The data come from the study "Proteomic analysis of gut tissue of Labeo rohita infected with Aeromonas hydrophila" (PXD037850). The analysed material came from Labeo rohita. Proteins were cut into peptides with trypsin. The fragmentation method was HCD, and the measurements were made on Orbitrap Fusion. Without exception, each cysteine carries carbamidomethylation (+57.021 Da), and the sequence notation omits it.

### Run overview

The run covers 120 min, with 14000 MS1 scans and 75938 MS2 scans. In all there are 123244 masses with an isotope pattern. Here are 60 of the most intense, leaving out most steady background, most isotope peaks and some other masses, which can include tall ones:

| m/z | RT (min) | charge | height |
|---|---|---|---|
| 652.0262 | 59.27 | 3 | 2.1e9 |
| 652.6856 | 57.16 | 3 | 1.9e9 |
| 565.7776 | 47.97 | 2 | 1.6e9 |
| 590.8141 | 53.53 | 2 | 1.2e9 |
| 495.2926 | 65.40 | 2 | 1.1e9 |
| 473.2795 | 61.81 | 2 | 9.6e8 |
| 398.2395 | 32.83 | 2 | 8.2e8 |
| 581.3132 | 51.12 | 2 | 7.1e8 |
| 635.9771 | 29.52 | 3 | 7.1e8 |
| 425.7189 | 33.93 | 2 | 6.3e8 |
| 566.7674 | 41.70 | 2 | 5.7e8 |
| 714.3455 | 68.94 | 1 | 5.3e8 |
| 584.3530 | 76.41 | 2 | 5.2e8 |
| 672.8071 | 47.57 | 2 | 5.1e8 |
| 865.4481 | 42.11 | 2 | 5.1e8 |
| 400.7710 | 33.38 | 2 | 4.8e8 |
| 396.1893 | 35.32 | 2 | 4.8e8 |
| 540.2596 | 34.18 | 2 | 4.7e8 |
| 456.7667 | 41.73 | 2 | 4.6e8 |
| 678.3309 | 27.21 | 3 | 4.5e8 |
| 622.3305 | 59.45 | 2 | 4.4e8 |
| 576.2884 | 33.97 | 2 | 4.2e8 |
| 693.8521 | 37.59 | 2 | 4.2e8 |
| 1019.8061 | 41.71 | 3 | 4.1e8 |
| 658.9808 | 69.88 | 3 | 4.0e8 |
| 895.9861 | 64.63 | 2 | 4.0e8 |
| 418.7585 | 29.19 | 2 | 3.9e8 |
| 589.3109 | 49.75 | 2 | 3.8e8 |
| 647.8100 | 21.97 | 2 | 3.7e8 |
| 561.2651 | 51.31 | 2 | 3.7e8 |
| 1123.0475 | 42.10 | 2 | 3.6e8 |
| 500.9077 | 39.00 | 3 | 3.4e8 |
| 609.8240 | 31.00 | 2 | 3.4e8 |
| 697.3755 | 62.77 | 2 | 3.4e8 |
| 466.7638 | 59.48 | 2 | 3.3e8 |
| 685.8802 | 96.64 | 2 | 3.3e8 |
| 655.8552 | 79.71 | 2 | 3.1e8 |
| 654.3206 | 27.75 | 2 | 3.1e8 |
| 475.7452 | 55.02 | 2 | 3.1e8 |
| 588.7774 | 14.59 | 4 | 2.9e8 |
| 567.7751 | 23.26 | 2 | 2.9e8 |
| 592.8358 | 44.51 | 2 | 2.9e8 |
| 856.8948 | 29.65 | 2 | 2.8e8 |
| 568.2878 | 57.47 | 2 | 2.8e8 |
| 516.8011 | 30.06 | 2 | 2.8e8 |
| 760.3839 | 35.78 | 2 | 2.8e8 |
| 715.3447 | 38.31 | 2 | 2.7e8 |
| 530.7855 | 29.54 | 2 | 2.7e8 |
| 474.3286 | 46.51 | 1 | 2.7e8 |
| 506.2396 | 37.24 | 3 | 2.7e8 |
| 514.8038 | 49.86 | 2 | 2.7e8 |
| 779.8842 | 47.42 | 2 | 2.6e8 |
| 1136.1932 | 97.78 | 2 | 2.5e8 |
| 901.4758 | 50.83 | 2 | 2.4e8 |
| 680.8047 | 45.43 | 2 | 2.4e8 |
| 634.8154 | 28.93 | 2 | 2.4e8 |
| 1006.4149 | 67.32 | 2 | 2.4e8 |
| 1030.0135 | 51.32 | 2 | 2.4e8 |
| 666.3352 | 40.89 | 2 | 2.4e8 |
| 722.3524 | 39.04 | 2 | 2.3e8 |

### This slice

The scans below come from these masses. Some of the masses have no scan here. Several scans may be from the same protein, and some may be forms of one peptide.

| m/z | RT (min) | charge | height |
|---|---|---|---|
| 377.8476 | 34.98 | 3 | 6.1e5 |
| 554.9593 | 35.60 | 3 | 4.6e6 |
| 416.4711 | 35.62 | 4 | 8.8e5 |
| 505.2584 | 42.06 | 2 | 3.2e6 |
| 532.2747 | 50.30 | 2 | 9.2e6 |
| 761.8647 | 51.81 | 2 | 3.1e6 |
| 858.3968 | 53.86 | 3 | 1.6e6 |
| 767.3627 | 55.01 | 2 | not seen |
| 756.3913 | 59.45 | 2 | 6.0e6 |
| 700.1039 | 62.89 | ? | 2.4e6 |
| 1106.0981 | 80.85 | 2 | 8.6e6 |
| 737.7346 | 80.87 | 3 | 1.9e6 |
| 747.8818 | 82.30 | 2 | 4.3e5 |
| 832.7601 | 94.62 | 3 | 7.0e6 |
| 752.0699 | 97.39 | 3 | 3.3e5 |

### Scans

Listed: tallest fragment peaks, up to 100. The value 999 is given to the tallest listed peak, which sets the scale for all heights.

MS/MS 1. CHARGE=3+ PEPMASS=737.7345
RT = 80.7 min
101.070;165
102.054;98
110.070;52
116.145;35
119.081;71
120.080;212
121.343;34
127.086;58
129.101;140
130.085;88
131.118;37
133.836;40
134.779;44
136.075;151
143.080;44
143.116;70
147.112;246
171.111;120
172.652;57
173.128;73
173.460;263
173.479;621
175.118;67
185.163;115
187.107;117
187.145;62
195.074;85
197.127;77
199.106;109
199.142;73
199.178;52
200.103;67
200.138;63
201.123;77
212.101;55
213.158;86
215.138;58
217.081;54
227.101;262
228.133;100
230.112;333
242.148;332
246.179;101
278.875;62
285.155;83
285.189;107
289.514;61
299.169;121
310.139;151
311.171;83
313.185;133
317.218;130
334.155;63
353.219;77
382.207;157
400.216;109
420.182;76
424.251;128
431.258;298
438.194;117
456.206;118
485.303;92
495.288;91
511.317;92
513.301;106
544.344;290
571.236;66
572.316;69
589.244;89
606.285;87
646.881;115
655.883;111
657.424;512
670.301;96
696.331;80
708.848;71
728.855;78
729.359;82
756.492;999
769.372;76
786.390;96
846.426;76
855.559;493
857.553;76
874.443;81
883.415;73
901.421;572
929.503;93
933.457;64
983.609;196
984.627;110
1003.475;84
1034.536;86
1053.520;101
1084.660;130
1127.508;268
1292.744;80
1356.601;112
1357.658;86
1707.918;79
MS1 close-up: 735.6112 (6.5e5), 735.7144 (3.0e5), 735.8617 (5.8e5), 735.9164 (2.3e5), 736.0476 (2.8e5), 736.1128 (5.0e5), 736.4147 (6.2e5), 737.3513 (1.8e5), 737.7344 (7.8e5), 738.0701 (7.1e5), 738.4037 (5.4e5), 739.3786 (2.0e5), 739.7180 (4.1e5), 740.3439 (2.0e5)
Marked peaks: 147.112 y1+ +K, 246.179 y2+ +V, 317.218 y3+ +A, 431.258 y4+ +N, 544.344 y5+ +I, 657.424 y6+ +L, 756.492 y7+ +V, 855.559 y8+ +V, 983.609 y9+ +Q, 1084.660 y10+ +T, 655.883 y12++ +PE, 171.111 b2+ +LG, 242.148 b3+ +A, 313.185 b4+ +A, 400.216 b5+ +S, 513.301 b6+ +L, 786.390 b9+ +GSE, 901.421 b10+ +D, 1127.508 b12+ +PE, 1356.601 b14+ +TQ, 129.101 y1-H2O+, 130.085 y1-NH3+, 1292.744 y12-H2O+, 646.881 y12-H2O++, 382.207 b5-H2O+, 495.288 b6-H2O+, 883.415 b10-H2O+, 143.116 a2+, 285.189 a4+, 485.303 a6+, 143.080 int AA, 173.128 int SL-CO, 185.163 int VL-CO, 199.106 int PE-CO, 199.142 int VV, 200.103 int GAA, 200.138 int QV-CO, 201.123 int SL, 212.101 int TQ-H2O, 213.158 int VL, 217.081 int SE, 227.101 int PE, 228.133 int QV, 230.112 int TQ, 285.155 int NAV, 299.169 int INA, 456.206 int PETQ, 101.070 imm(Q), 102.054 imm(E)
Candidate sequences:
1) LGAASLGSEDPETQVVLINAVK (confident, 99%)

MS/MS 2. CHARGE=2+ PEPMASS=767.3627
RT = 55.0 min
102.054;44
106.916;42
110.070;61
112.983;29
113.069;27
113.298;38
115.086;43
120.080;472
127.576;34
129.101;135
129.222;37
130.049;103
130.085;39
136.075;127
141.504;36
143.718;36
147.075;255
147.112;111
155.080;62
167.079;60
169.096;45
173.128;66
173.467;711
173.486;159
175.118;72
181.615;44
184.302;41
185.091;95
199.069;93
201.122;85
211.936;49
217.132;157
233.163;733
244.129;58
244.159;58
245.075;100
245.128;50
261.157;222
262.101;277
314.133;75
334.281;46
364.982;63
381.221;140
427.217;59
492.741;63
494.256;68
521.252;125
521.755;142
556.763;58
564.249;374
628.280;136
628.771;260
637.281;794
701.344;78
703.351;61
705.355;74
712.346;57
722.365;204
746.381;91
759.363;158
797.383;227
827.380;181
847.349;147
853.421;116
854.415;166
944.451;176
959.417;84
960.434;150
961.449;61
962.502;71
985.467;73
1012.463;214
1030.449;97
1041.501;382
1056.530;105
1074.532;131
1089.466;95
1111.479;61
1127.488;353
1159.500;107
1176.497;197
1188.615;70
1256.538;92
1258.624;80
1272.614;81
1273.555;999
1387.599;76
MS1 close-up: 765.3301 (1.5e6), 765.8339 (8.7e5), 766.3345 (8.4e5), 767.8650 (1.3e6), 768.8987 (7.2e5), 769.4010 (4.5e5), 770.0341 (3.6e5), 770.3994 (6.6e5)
Marked peaks: 147.075 y1+ +Q, 262.101 y2+ +D, 847.349 y7+, 960.434 y8+ +L, 1089.466 y9+ +E, 1176.497 y10+ +S, 1273.555 y11+ +P, 637.281 y11++, 261.157 b2+ +FL, 1272.614 b11+, 130.049 y1-NH3+, 245.075 y2-NH3+, 1256.538 y11-NH3+, 628.280 y11-H2O++, 628.771 y11-NH3++, 233.163 a2+, 167.079 int PS-H2O, 185.091 int PS, 314.133 int PSE, 427.217 int LPSE, 102.054 imm(E), 120.080 imm(F)
Candidate sequences:
1) FLPSELREDGQDQ (confident, 99%)

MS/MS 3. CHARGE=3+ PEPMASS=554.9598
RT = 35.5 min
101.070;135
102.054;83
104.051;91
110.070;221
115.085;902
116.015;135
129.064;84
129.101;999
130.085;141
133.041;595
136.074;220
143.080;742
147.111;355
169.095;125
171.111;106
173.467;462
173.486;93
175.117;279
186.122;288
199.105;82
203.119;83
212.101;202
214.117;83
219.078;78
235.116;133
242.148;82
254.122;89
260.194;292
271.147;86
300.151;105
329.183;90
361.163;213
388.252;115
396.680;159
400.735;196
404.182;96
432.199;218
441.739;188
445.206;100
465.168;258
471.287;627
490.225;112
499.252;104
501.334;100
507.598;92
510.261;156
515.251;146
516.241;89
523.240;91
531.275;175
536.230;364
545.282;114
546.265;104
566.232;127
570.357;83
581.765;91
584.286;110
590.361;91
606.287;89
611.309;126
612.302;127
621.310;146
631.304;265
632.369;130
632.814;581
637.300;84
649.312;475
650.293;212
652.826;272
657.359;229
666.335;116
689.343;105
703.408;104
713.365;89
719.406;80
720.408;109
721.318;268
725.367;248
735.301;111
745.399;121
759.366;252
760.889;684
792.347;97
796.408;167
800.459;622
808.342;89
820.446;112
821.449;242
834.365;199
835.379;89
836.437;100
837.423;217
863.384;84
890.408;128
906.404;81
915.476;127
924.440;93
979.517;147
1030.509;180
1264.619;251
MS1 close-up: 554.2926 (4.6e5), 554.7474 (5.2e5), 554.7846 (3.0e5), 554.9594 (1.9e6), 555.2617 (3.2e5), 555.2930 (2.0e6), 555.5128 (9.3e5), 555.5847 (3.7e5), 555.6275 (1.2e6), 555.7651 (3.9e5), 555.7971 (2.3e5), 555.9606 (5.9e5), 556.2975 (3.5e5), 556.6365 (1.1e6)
Marked peaks: 147.111 y1+ +K, 260.194 y2+ +L, 388.252 y3+ +Q, 501.334 y4+ +L, 632.369 y5+ +M, 703.408 y6+ +A, 800.459 y7+ +P, 400.735 y7++, 915.476 y8+ +D, 1030.509 y9+ +D, 584.286 y10++ +H, 1264.619 y11+ +P, 632.814 y11++, 725.367 y13++ +GK, 760.889 y14++ +A, 507.598 y14+++, 796.408 y15++ +A, 531.275 y15+++, 143.080 b2+ +AA, 214.117 b3+ +A, 863.384 b9+, 432.199 b9++, 516.241 b11++ +PA, 581.765 b12++ +M, 129.101 y1-H2O+, 130.085 y1-NH3+, 115.085 a2+, 186.122 a3+, 465.168 int PHDD, 101.070 imm(Q), 104.051 imm(M), 110.070 imm(H)
Candidate sequences:
1) AAAGKPHDDPAMLQLK (confident, 99%)

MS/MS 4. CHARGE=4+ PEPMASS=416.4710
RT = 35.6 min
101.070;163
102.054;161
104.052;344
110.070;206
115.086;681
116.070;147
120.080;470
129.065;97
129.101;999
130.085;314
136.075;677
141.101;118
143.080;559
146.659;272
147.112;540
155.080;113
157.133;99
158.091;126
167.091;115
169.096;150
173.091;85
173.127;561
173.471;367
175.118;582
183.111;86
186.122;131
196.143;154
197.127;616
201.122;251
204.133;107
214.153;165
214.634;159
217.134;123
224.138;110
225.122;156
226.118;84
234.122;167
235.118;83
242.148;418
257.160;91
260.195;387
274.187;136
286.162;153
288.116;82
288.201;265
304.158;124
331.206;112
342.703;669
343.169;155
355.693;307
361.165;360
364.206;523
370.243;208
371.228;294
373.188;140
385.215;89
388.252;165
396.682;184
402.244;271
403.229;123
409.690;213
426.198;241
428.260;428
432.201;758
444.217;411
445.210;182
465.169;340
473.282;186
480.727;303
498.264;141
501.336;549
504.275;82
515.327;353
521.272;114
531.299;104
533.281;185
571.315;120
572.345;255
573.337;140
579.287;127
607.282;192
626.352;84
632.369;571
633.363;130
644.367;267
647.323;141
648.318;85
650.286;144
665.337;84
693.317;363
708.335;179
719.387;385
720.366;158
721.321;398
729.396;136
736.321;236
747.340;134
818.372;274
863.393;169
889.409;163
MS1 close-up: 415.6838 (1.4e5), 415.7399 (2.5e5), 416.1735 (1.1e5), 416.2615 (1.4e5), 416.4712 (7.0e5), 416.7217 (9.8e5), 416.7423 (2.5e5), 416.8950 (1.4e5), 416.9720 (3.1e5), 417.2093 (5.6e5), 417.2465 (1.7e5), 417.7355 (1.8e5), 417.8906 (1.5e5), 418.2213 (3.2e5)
Same neutral mass as scan 3, at another charge and at about the same time. The peaks in common include scan 3's b2+, b9+, b9++, y1+, y2+, y3+, y4+ and y5+.
Marked peaks: 147.112 y1+ +K, 260.195 y2+ +L, 388.252 y3+ +Q, 501.336 y4+ +L, 632.369 y5+ +M, 143.080 b2+ +AA, 863.393 b9+, 432.201 b9++, 480.727 b10++ +P, 129.101 y1-H2O+, 130.085 y1-NH3+, 370.243 y3-H2O+, 371.228 y3-NH3+, 115.086 a2+, 186.122 a3+, 257.160 int AGK, 373.188 int MLQ, 465.169 int PHDD, 101.070 imm(Q), 104.052 imm(M), 110.070 imm(H)
Candidate sequences:
1) AAAGKPHDDPAMLQLK (confident, 99%)

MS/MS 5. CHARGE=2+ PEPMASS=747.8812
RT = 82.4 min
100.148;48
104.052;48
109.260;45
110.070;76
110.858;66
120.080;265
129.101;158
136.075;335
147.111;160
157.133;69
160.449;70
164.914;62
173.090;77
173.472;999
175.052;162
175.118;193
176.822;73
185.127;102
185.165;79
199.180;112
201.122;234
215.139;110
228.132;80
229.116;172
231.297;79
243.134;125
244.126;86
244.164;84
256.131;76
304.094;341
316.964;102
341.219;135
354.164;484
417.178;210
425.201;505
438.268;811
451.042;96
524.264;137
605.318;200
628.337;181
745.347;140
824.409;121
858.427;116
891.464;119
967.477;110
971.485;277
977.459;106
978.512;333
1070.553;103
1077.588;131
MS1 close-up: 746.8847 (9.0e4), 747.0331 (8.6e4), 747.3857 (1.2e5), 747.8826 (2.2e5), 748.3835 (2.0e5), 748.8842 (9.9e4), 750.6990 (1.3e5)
Marked peaks: 147.111 y1+ +K, 244.164 y2+ +P, 341.219 y3+ +P, 438.268 y4+ +P, 824.409 y8+, 971.485 y9+ +F, 1070.553 y10+ +V, 354.164 b3+ +[Gln->pyro-Glu]-QEL, 425.201 b4+ +A, 524.264 b5+ +V, 129.101 y1-H2O+, 120.080 imm(F)
Candidate sequences:
1) [Gln->pyro-Glu]-QELAVFSSPDPPPK (confident, 99%)

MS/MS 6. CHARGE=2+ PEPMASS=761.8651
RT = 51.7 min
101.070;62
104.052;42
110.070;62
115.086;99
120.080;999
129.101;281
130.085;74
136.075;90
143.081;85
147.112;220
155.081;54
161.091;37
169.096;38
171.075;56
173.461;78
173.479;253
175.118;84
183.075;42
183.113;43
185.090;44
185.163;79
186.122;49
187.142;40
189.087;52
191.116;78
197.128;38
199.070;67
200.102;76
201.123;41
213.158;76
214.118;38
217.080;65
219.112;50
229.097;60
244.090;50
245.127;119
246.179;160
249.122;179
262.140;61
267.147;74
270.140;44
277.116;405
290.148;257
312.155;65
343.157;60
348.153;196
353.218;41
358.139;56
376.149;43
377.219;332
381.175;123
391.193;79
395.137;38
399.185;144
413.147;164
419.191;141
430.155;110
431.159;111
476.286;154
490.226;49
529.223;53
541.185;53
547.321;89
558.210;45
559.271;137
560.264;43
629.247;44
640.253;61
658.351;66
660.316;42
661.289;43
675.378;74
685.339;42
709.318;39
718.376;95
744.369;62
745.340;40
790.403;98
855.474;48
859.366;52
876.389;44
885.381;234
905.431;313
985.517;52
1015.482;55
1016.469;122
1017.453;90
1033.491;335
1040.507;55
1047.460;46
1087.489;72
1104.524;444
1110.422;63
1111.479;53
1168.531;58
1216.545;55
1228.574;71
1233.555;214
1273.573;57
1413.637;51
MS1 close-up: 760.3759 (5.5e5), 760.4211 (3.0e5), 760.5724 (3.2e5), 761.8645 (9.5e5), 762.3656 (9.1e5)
Marked peaks: 147.112 y1+ +K, 246.179 y2+ +V, 377.219 y3+ +M, 476.286 y4+ +V, 547.321 y5+ +A, 675.378 y6+ +Q, 790.403 y7+ +D, 905.431 y8+ +D, 1033.491 y9+ +Q, 1104.524 y10+ +A, 143.081 b2+ +AA, 290.148 b3+ +F, 419.191 b4+ +E, 490.226 b5+ +A, 129.101 y1-H2O+, 130.085 y1-NH3+, 658.351 y6-NH3+, 1015.482 y9-H2O+, 1016.469 y9-NH3+, 1216.545 y11-NH3+, 115.086 a2+, 391.193 a4+, 191.116 int AF-CO, 200.102 int AQ, 219.112 int AF, 244.090 int QD, 249.122 int FE-CO, 277.116 int FE, 348.153 int AFE, 430.155 int AQDD, 101.070 imm(Q), 104.052 imm(M), 120.080 imm(F)
Candidate sequences:
1) AAFEAQDDQAVMVK (confident, 99%)

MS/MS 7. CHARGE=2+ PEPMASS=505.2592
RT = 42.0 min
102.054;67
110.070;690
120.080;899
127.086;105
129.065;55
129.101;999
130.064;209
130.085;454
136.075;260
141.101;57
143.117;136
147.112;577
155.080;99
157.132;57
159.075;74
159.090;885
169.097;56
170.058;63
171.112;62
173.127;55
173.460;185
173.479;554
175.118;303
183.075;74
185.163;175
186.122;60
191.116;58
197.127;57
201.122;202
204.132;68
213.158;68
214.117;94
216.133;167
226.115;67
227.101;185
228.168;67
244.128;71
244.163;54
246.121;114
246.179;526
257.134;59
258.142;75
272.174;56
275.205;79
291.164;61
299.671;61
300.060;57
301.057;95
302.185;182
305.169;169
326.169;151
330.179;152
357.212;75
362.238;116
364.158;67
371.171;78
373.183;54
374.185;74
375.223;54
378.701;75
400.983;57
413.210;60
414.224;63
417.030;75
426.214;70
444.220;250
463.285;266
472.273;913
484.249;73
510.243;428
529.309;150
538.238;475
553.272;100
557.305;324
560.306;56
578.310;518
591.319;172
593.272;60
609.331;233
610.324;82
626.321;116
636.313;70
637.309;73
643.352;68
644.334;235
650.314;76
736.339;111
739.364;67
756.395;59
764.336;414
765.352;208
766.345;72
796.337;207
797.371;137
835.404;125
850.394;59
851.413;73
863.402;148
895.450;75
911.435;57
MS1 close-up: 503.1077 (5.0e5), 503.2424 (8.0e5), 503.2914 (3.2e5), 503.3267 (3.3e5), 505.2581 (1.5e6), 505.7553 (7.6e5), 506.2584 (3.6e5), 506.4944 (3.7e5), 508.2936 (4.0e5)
Marked peaks: 147.112 y1+ +K, 246.179 y2+ +V, 375.223 y3+ +E, 472.273 y4+ +P, 609.331 y5+ +H, 305.169 y5++, 756.395 y6+ +F, 378.701 y6++, 414.224 y7++ +A, 183.075 b2+ +[Gln->pyro-Glu]-QA, 538.238 b5+ +AFH, 764.336 b7+ +PE, 863.402 b8+ +V, 129.101 y1-H2O+, 130.085 y1-NH3+, 228.168 y2-H2O+, 357.212 y3-H2O+, 591.319 y5-H2O+, 739.364 y6-NH3+, 155.080 a2+, 226.115 a3+, 510.243 a5+, 736.339 a7+, 835.404 a8+, 326.169 int PEV, 364.158 int HPE, 102.054 imm(E), 110.070 imm(H), 120.080 imm(F)
Candidate sequences:
1) [Gln->pyro-Glu]-QAAFHPEVK (confident, 99%)

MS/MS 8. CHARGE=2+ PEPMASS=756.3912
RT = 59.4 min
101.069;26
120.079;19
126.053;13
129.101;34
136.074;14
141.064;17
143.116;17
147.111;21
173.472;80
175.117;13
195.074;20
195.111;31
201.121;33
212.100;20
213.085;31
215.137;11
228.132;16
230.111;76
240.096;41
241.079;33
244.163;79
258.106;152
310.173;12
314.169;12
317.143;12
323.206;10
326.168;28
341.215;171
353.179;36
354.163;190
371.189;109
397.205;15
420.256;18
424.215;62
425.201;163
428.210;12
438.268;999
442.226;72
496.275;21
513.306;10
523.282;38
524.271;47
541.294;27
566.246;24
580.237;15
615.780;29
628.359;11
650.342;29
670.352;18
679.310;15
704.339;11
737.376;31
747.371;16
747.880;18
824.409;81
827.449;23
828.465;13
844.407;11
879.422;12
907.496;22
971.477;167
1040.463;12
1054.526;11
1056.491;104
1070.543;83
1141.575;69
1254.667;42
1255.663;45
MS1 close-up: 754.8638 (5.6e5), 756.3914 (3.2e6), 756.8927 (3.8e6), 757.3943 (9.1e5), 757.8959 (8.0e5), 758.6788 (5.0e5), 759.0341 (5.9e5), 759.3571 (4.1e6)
Against scan 5, this peptide measures about 17.02 Da heavier. Shared peaks include that scan's y1+, y2+, y3+, y4+, y8+, y9+ and y10+. Shifted by that mass: scan 5's b3+ to 371.189, b4+ to 442.226, b5+ to 541.294.
Marked peaks: 147.111 y1+ +K, 244.163 y2+ +P, 341.215 y3+ +P, 438.268 y4+ +P, 650.342 y6+ +PD, 737.376 y7+ +S, 824.409 y8+ +S, 971.477 y9+ +F, 1070.543 y10+ +V, 1141.575 y11+ +A, 1254.667 y12+ +L, 258.106 b2+ +QE, 371.189 b3+ +L, 442.226 b4+ +A, 541.294 b5+ +V, 129.101 y1-H2O+, 323.206 y3-H2O+, 420.256 y4-H2O+, 240.096 b2-H2O+, 241.079 b2-NH3+, 353.179 b3-H2O+, 354.163 b3-NH3+, 424.215 b4-H2O+, 425.201 b4-NH3+, 523.282 b5-H2O+, 524.271 b5-NH3+, 670.352 b6-H2O+, 844.407 b8-H2O+, 1056.491 b10-H2O+, 101.069 a1+, 230.111 a2+, 195.111 int PP, 213.085 int PD, 314.169 int ELA, 120.079 imm(F), 1255.663 y12+ M+1
Candidate sequences:
1) QELAVFSSPDPPPK (confident, 99%)

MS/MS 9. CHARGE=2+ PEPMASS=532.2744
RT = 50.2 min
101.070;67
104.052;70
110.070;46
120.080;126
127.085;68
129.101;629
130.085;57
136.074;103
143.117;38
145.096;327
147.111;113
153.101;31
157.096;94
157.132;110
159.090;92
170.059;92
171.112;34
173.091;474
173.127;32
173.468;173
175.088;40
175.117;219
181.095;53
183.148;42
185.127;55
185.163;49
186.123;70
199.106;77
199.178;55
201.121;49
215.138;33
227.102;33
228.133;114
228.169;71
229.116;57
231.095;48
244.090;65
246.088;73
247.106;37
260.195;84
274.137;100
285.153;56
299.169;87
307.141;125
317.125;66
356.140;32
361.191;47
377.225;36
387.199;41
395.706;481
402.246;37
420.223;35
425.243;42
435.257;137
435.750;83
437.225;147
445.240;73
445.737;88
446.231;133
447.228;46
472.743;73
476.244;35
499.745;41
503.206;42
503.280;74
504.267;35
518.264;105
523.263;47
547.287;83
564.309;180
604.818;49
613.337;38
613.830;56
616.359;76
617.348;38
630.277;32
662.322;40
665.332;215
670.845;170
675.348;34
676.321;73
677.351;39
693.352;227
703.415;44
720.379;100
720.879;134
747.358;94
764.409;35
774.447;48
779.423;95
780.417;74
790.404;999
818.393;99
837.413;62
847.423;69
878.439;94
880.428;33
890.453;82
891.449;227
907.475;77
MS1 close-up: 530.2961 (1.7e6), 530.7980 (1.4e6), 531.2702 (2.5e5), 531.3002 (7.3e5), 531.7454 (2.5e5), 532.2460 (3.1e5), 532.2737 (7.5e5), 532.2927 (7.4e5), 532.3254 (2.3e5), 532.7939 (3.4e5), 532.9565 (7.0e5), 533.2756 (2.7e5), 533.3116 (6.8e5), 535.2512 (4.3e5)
Marked peaks: 175.117 y1+ +R, 564.309 y4+ +EFI, 693.352 y5+ +E, 790.404 y6+ +P, 395.706 y6++, 891.449 y7+ +T, 446.231 y7++, 173.091 b2+ +TA, 274.137 b3+ +T, 547.287 y4-NH3+, 676.321 y5-NH3+, 437.225 y7-H2O++, 472.743 y8-H2O++, 145.096 a2+, 523.263 precursor-H2O++, 356.140 int PEE, 503.206 int PEEF, 120.080 imm(F)
Candidate sequences:
1) TATPEEFIR (confident, 99%)
Apparently also in the isolation window: GVQYLNEIK/2 at m/z 532.29, with 147.111 y1+, 157.096 b2+, 260.195 y2+, 285.153 b3+, 503.280 y4+, 616.359 y5+, 779.423 y6+, 907.475 y7+

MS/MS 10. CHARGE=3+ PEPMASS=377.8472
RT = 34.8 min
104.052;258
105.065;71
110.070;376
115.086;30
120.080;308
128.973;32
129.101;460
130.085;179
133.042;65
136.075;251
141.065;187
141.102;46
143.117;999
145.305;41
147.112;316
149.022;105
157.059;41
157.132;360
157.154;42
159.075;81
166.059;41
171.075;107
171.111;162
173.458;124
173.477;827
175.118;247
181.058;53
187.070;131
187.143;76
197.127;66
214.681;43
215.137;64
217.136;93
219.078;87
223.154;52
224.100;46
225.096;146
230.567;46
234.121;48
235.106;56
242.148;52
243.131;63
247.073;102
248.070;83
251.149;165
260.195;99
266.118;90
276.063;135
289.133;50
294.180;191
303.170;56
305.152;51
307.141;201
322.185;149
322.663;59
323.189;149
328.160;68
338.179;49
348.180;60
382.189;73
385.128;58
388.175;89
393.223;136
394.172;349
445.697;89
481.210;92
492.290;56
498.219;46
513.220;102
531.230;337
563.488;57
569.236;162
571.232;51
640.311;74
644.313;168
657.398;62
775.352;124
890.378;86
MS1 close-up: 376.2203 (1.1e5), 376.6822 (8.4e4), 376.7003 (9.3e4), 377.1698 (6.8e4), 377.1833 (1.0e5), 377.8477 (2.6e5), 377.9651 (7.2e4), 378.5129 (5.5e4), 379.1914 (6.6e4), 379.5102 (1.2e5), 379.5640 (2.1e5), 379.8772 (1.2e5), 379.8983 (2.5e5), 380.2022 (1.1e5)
Marked peaks: 147.112 y1+ +K, 307.141 y2+ +C, 394.172 y3+ +S, 531.230 y4+ +H, 266.118 y4++, 644.313 y5+ +L, 322.663 y5++, 775.352 y6+ +M, 890.378 y7+ +D, 445.697 y7++, 481.210 y8++ +A, 171.111 b2+ +AV, 242.148 b3+ +A, 129.101 y1-H2O+, 130.085 y1-NH3+, 289.133 y2-H2O+, 513.220 y4-H2O+, 143.117 a2+, 338.179 int LHS, 382.189 int MLH, 385.128 int HSC, 104.052 imm(M), 110.070 imm(H), 133.042 imm(C(cam))
Candidate sequences:
1) AVADMLHSCK (confident, 99%)

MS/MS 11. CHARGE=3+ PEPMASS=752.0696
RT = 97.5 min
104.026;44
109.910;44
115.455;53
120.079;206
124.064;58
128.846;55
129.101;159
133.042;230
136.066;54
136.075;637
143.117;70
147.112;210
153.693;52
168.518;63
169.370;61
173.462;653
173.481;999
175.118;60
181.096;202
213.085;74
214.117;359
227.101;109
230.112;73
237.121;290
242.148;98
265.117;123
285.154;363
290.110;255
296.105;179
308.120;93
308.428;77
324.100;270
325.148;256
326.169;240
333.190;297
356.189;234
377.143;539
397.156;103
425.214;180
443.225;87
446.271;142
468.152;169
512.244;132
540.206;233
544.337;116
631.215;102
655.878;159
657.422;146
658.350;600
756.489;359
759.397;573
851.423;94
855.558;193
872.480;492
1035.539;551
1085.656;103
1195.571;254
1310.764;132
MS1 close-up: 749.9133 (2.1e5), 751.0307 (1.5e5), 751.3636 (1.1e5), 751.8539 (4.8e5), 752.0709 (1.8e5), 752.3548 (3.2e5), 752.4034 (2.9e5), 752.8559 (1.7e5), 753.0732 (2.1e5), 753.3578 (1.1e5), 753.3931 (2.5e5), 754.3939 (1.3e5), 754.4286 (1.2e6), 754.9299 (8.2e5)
Marked peaks: 147.112 y1+ +K, 544.337 y5+, 657.422 y6+ +L, 756.489 y7+ +V, 855.558 y8+ +V, 1310.764 y12+, 655.878 y12++, 214.117 b2+ +[Carbamyl]-LG, 285.154 b3+ +A, 356.189 b4+ +A, 443.225 b5+ +S, 425.214 b5-H2O+, 129.101 a1+, 230.112 int AAS
Candidate sequences:
1) [Carbamyl]-LGAASLGSEDPETQVVLINAVK (tentative, 40%)

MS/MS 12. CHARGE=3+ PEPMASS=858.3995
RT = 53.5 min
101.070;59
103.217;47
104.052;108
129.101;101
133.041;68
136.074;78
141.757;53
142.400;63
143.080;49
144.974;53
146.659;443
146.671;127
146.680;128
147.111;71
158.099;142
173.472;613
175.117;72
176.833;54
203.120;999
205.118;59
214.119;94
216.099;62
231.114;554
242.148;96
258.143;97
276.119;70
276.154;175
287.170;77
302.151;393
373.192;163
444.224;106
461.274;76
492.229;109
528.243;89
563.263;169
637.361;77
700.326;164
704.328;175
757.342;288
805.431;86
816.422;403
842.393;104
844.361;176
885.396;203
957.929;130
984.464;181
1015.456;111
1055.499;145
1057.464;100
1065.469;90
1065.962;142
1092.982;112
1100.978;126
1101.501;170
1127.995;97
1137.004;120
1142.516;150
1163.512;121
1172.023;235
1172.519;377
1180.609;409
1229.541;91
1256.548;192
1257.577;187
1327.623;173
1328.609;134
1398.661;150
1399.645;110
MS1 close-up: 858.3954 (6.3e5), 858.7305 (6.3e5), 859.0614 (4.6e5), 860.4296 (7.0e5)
Marked peaks: 147.111 y1+ +K, 276.154 y2+ +E, 492.229 y4+ +SE, 563.263 y5+ +A, 700.326 y6+ +H, 757.342 y7+ +G, 885.396 y8+ +Q, 984.464 y9+ +V, 1055.499 y10+ +A, 1142.516 y11+ +S, 1327.623 y13+ +AN, 1398.661 y14+ +A, 844.361 y16++ +CE, 957.929 y18++ +NL, 1065.469 y20++ +TN, 1100.978 y21++ +A, 1172.023 y23++ +AA, 231.114 b2+ +MV, 302.151 b3+ +A, 373.192 b4+ +A, 444.224 b5+ +A, 129.101 y1-H2O+, 258.143 y2-H2O+, 1127.995 y22-NH3++, 1163.512 y23-NH3++, 203.120 a2+, 143.080 int AA, 214.119 int AAA, 242.148 int VAA, 101.070 imm(Q), 104.052 imm(M), 133.041 imm(C(cam)), 1065.962 y20++ M+1, 1172.519 y23++ M+1
Candidate sequences:
1) MVAAATNNLCEAANSAVQGHASEEK (confident, 99%)

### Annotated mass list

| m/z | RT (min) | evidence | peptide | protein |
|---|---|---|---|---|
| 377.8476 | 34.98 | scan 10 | AVADMLHSCK | Talin-1 isoform X1 (A0A498LW71) |
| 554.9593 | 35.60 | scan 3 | AAAGKPHDDPAMLQLK | Talin-1 isoform X1 (A0A498LW71) |
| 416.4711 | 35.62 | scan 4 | AAAGKPHDDPAMLQLK | Talin-1 isoform X1 (A0A498LW71) |
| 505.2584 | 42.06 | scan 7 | [Gln->pyro-Glu]-QAAFHPEVK | Talin-1 isoform X1 (A0A498LW71) |
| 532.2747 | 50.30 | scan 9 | TATPEEFIR | Talin-1 isoform X1 (A0A498LW71) |
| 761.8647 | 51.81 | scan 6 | AAFEAQDDQAVMVK | Talin-1 isoform X1 (A0A498LW71) |
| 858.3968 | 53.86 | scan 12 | MVAAATNNLCEAANSAVQGHASEEK | Talin-1 isoform X1 (A0A498LW71) |
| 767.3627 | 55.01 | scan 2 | FLPSELREDGQDQ | Talin-1 isoform X1 (A0A498LW71) |
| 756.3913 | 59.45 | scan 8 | QELAVFSSPDPPPK | Talin-1 isoform X1 (A0A498LW71) |
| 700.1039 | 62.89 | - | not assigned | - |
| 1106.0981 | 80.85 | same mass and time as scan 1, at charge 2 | LGAASLGSEDPETQVVLINAVK | Talin-1 isoform X1 (A0A498LW71) |
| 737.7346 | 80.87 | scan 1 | LGAASLGSEDPETQVVLINAVK | Talin-1 isoform X1 (A0A498LW71) |
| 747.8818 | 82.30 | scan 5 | [Gln->pyro-Glu]-QELAVFSSPDPPPK | Talin-1 isoform X1 (A0A498LW71) |
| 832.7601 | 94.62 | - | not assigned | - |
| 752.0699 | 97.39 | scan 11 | [Carbamyl]-LGAASLGSEDPETQVVLINAVK (only a guess) | Talin-1 isoform X1 (A0A498LW71), if the peptide is right |

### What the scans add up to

- Scans 1, 2, 3, 4, 5, 6, 7, 8, 9, 10 and 12: 9 peptides of Talin-1 isoform X1 (ROHU_010429, A0A498LW71). These scans cover residues 2020-2041, 2056-2071, 2111-2133, 2167-2185, 2361-2385, 2425-2438 and 2479-2491 of its 2491 residues. Scan 11 may belong here too.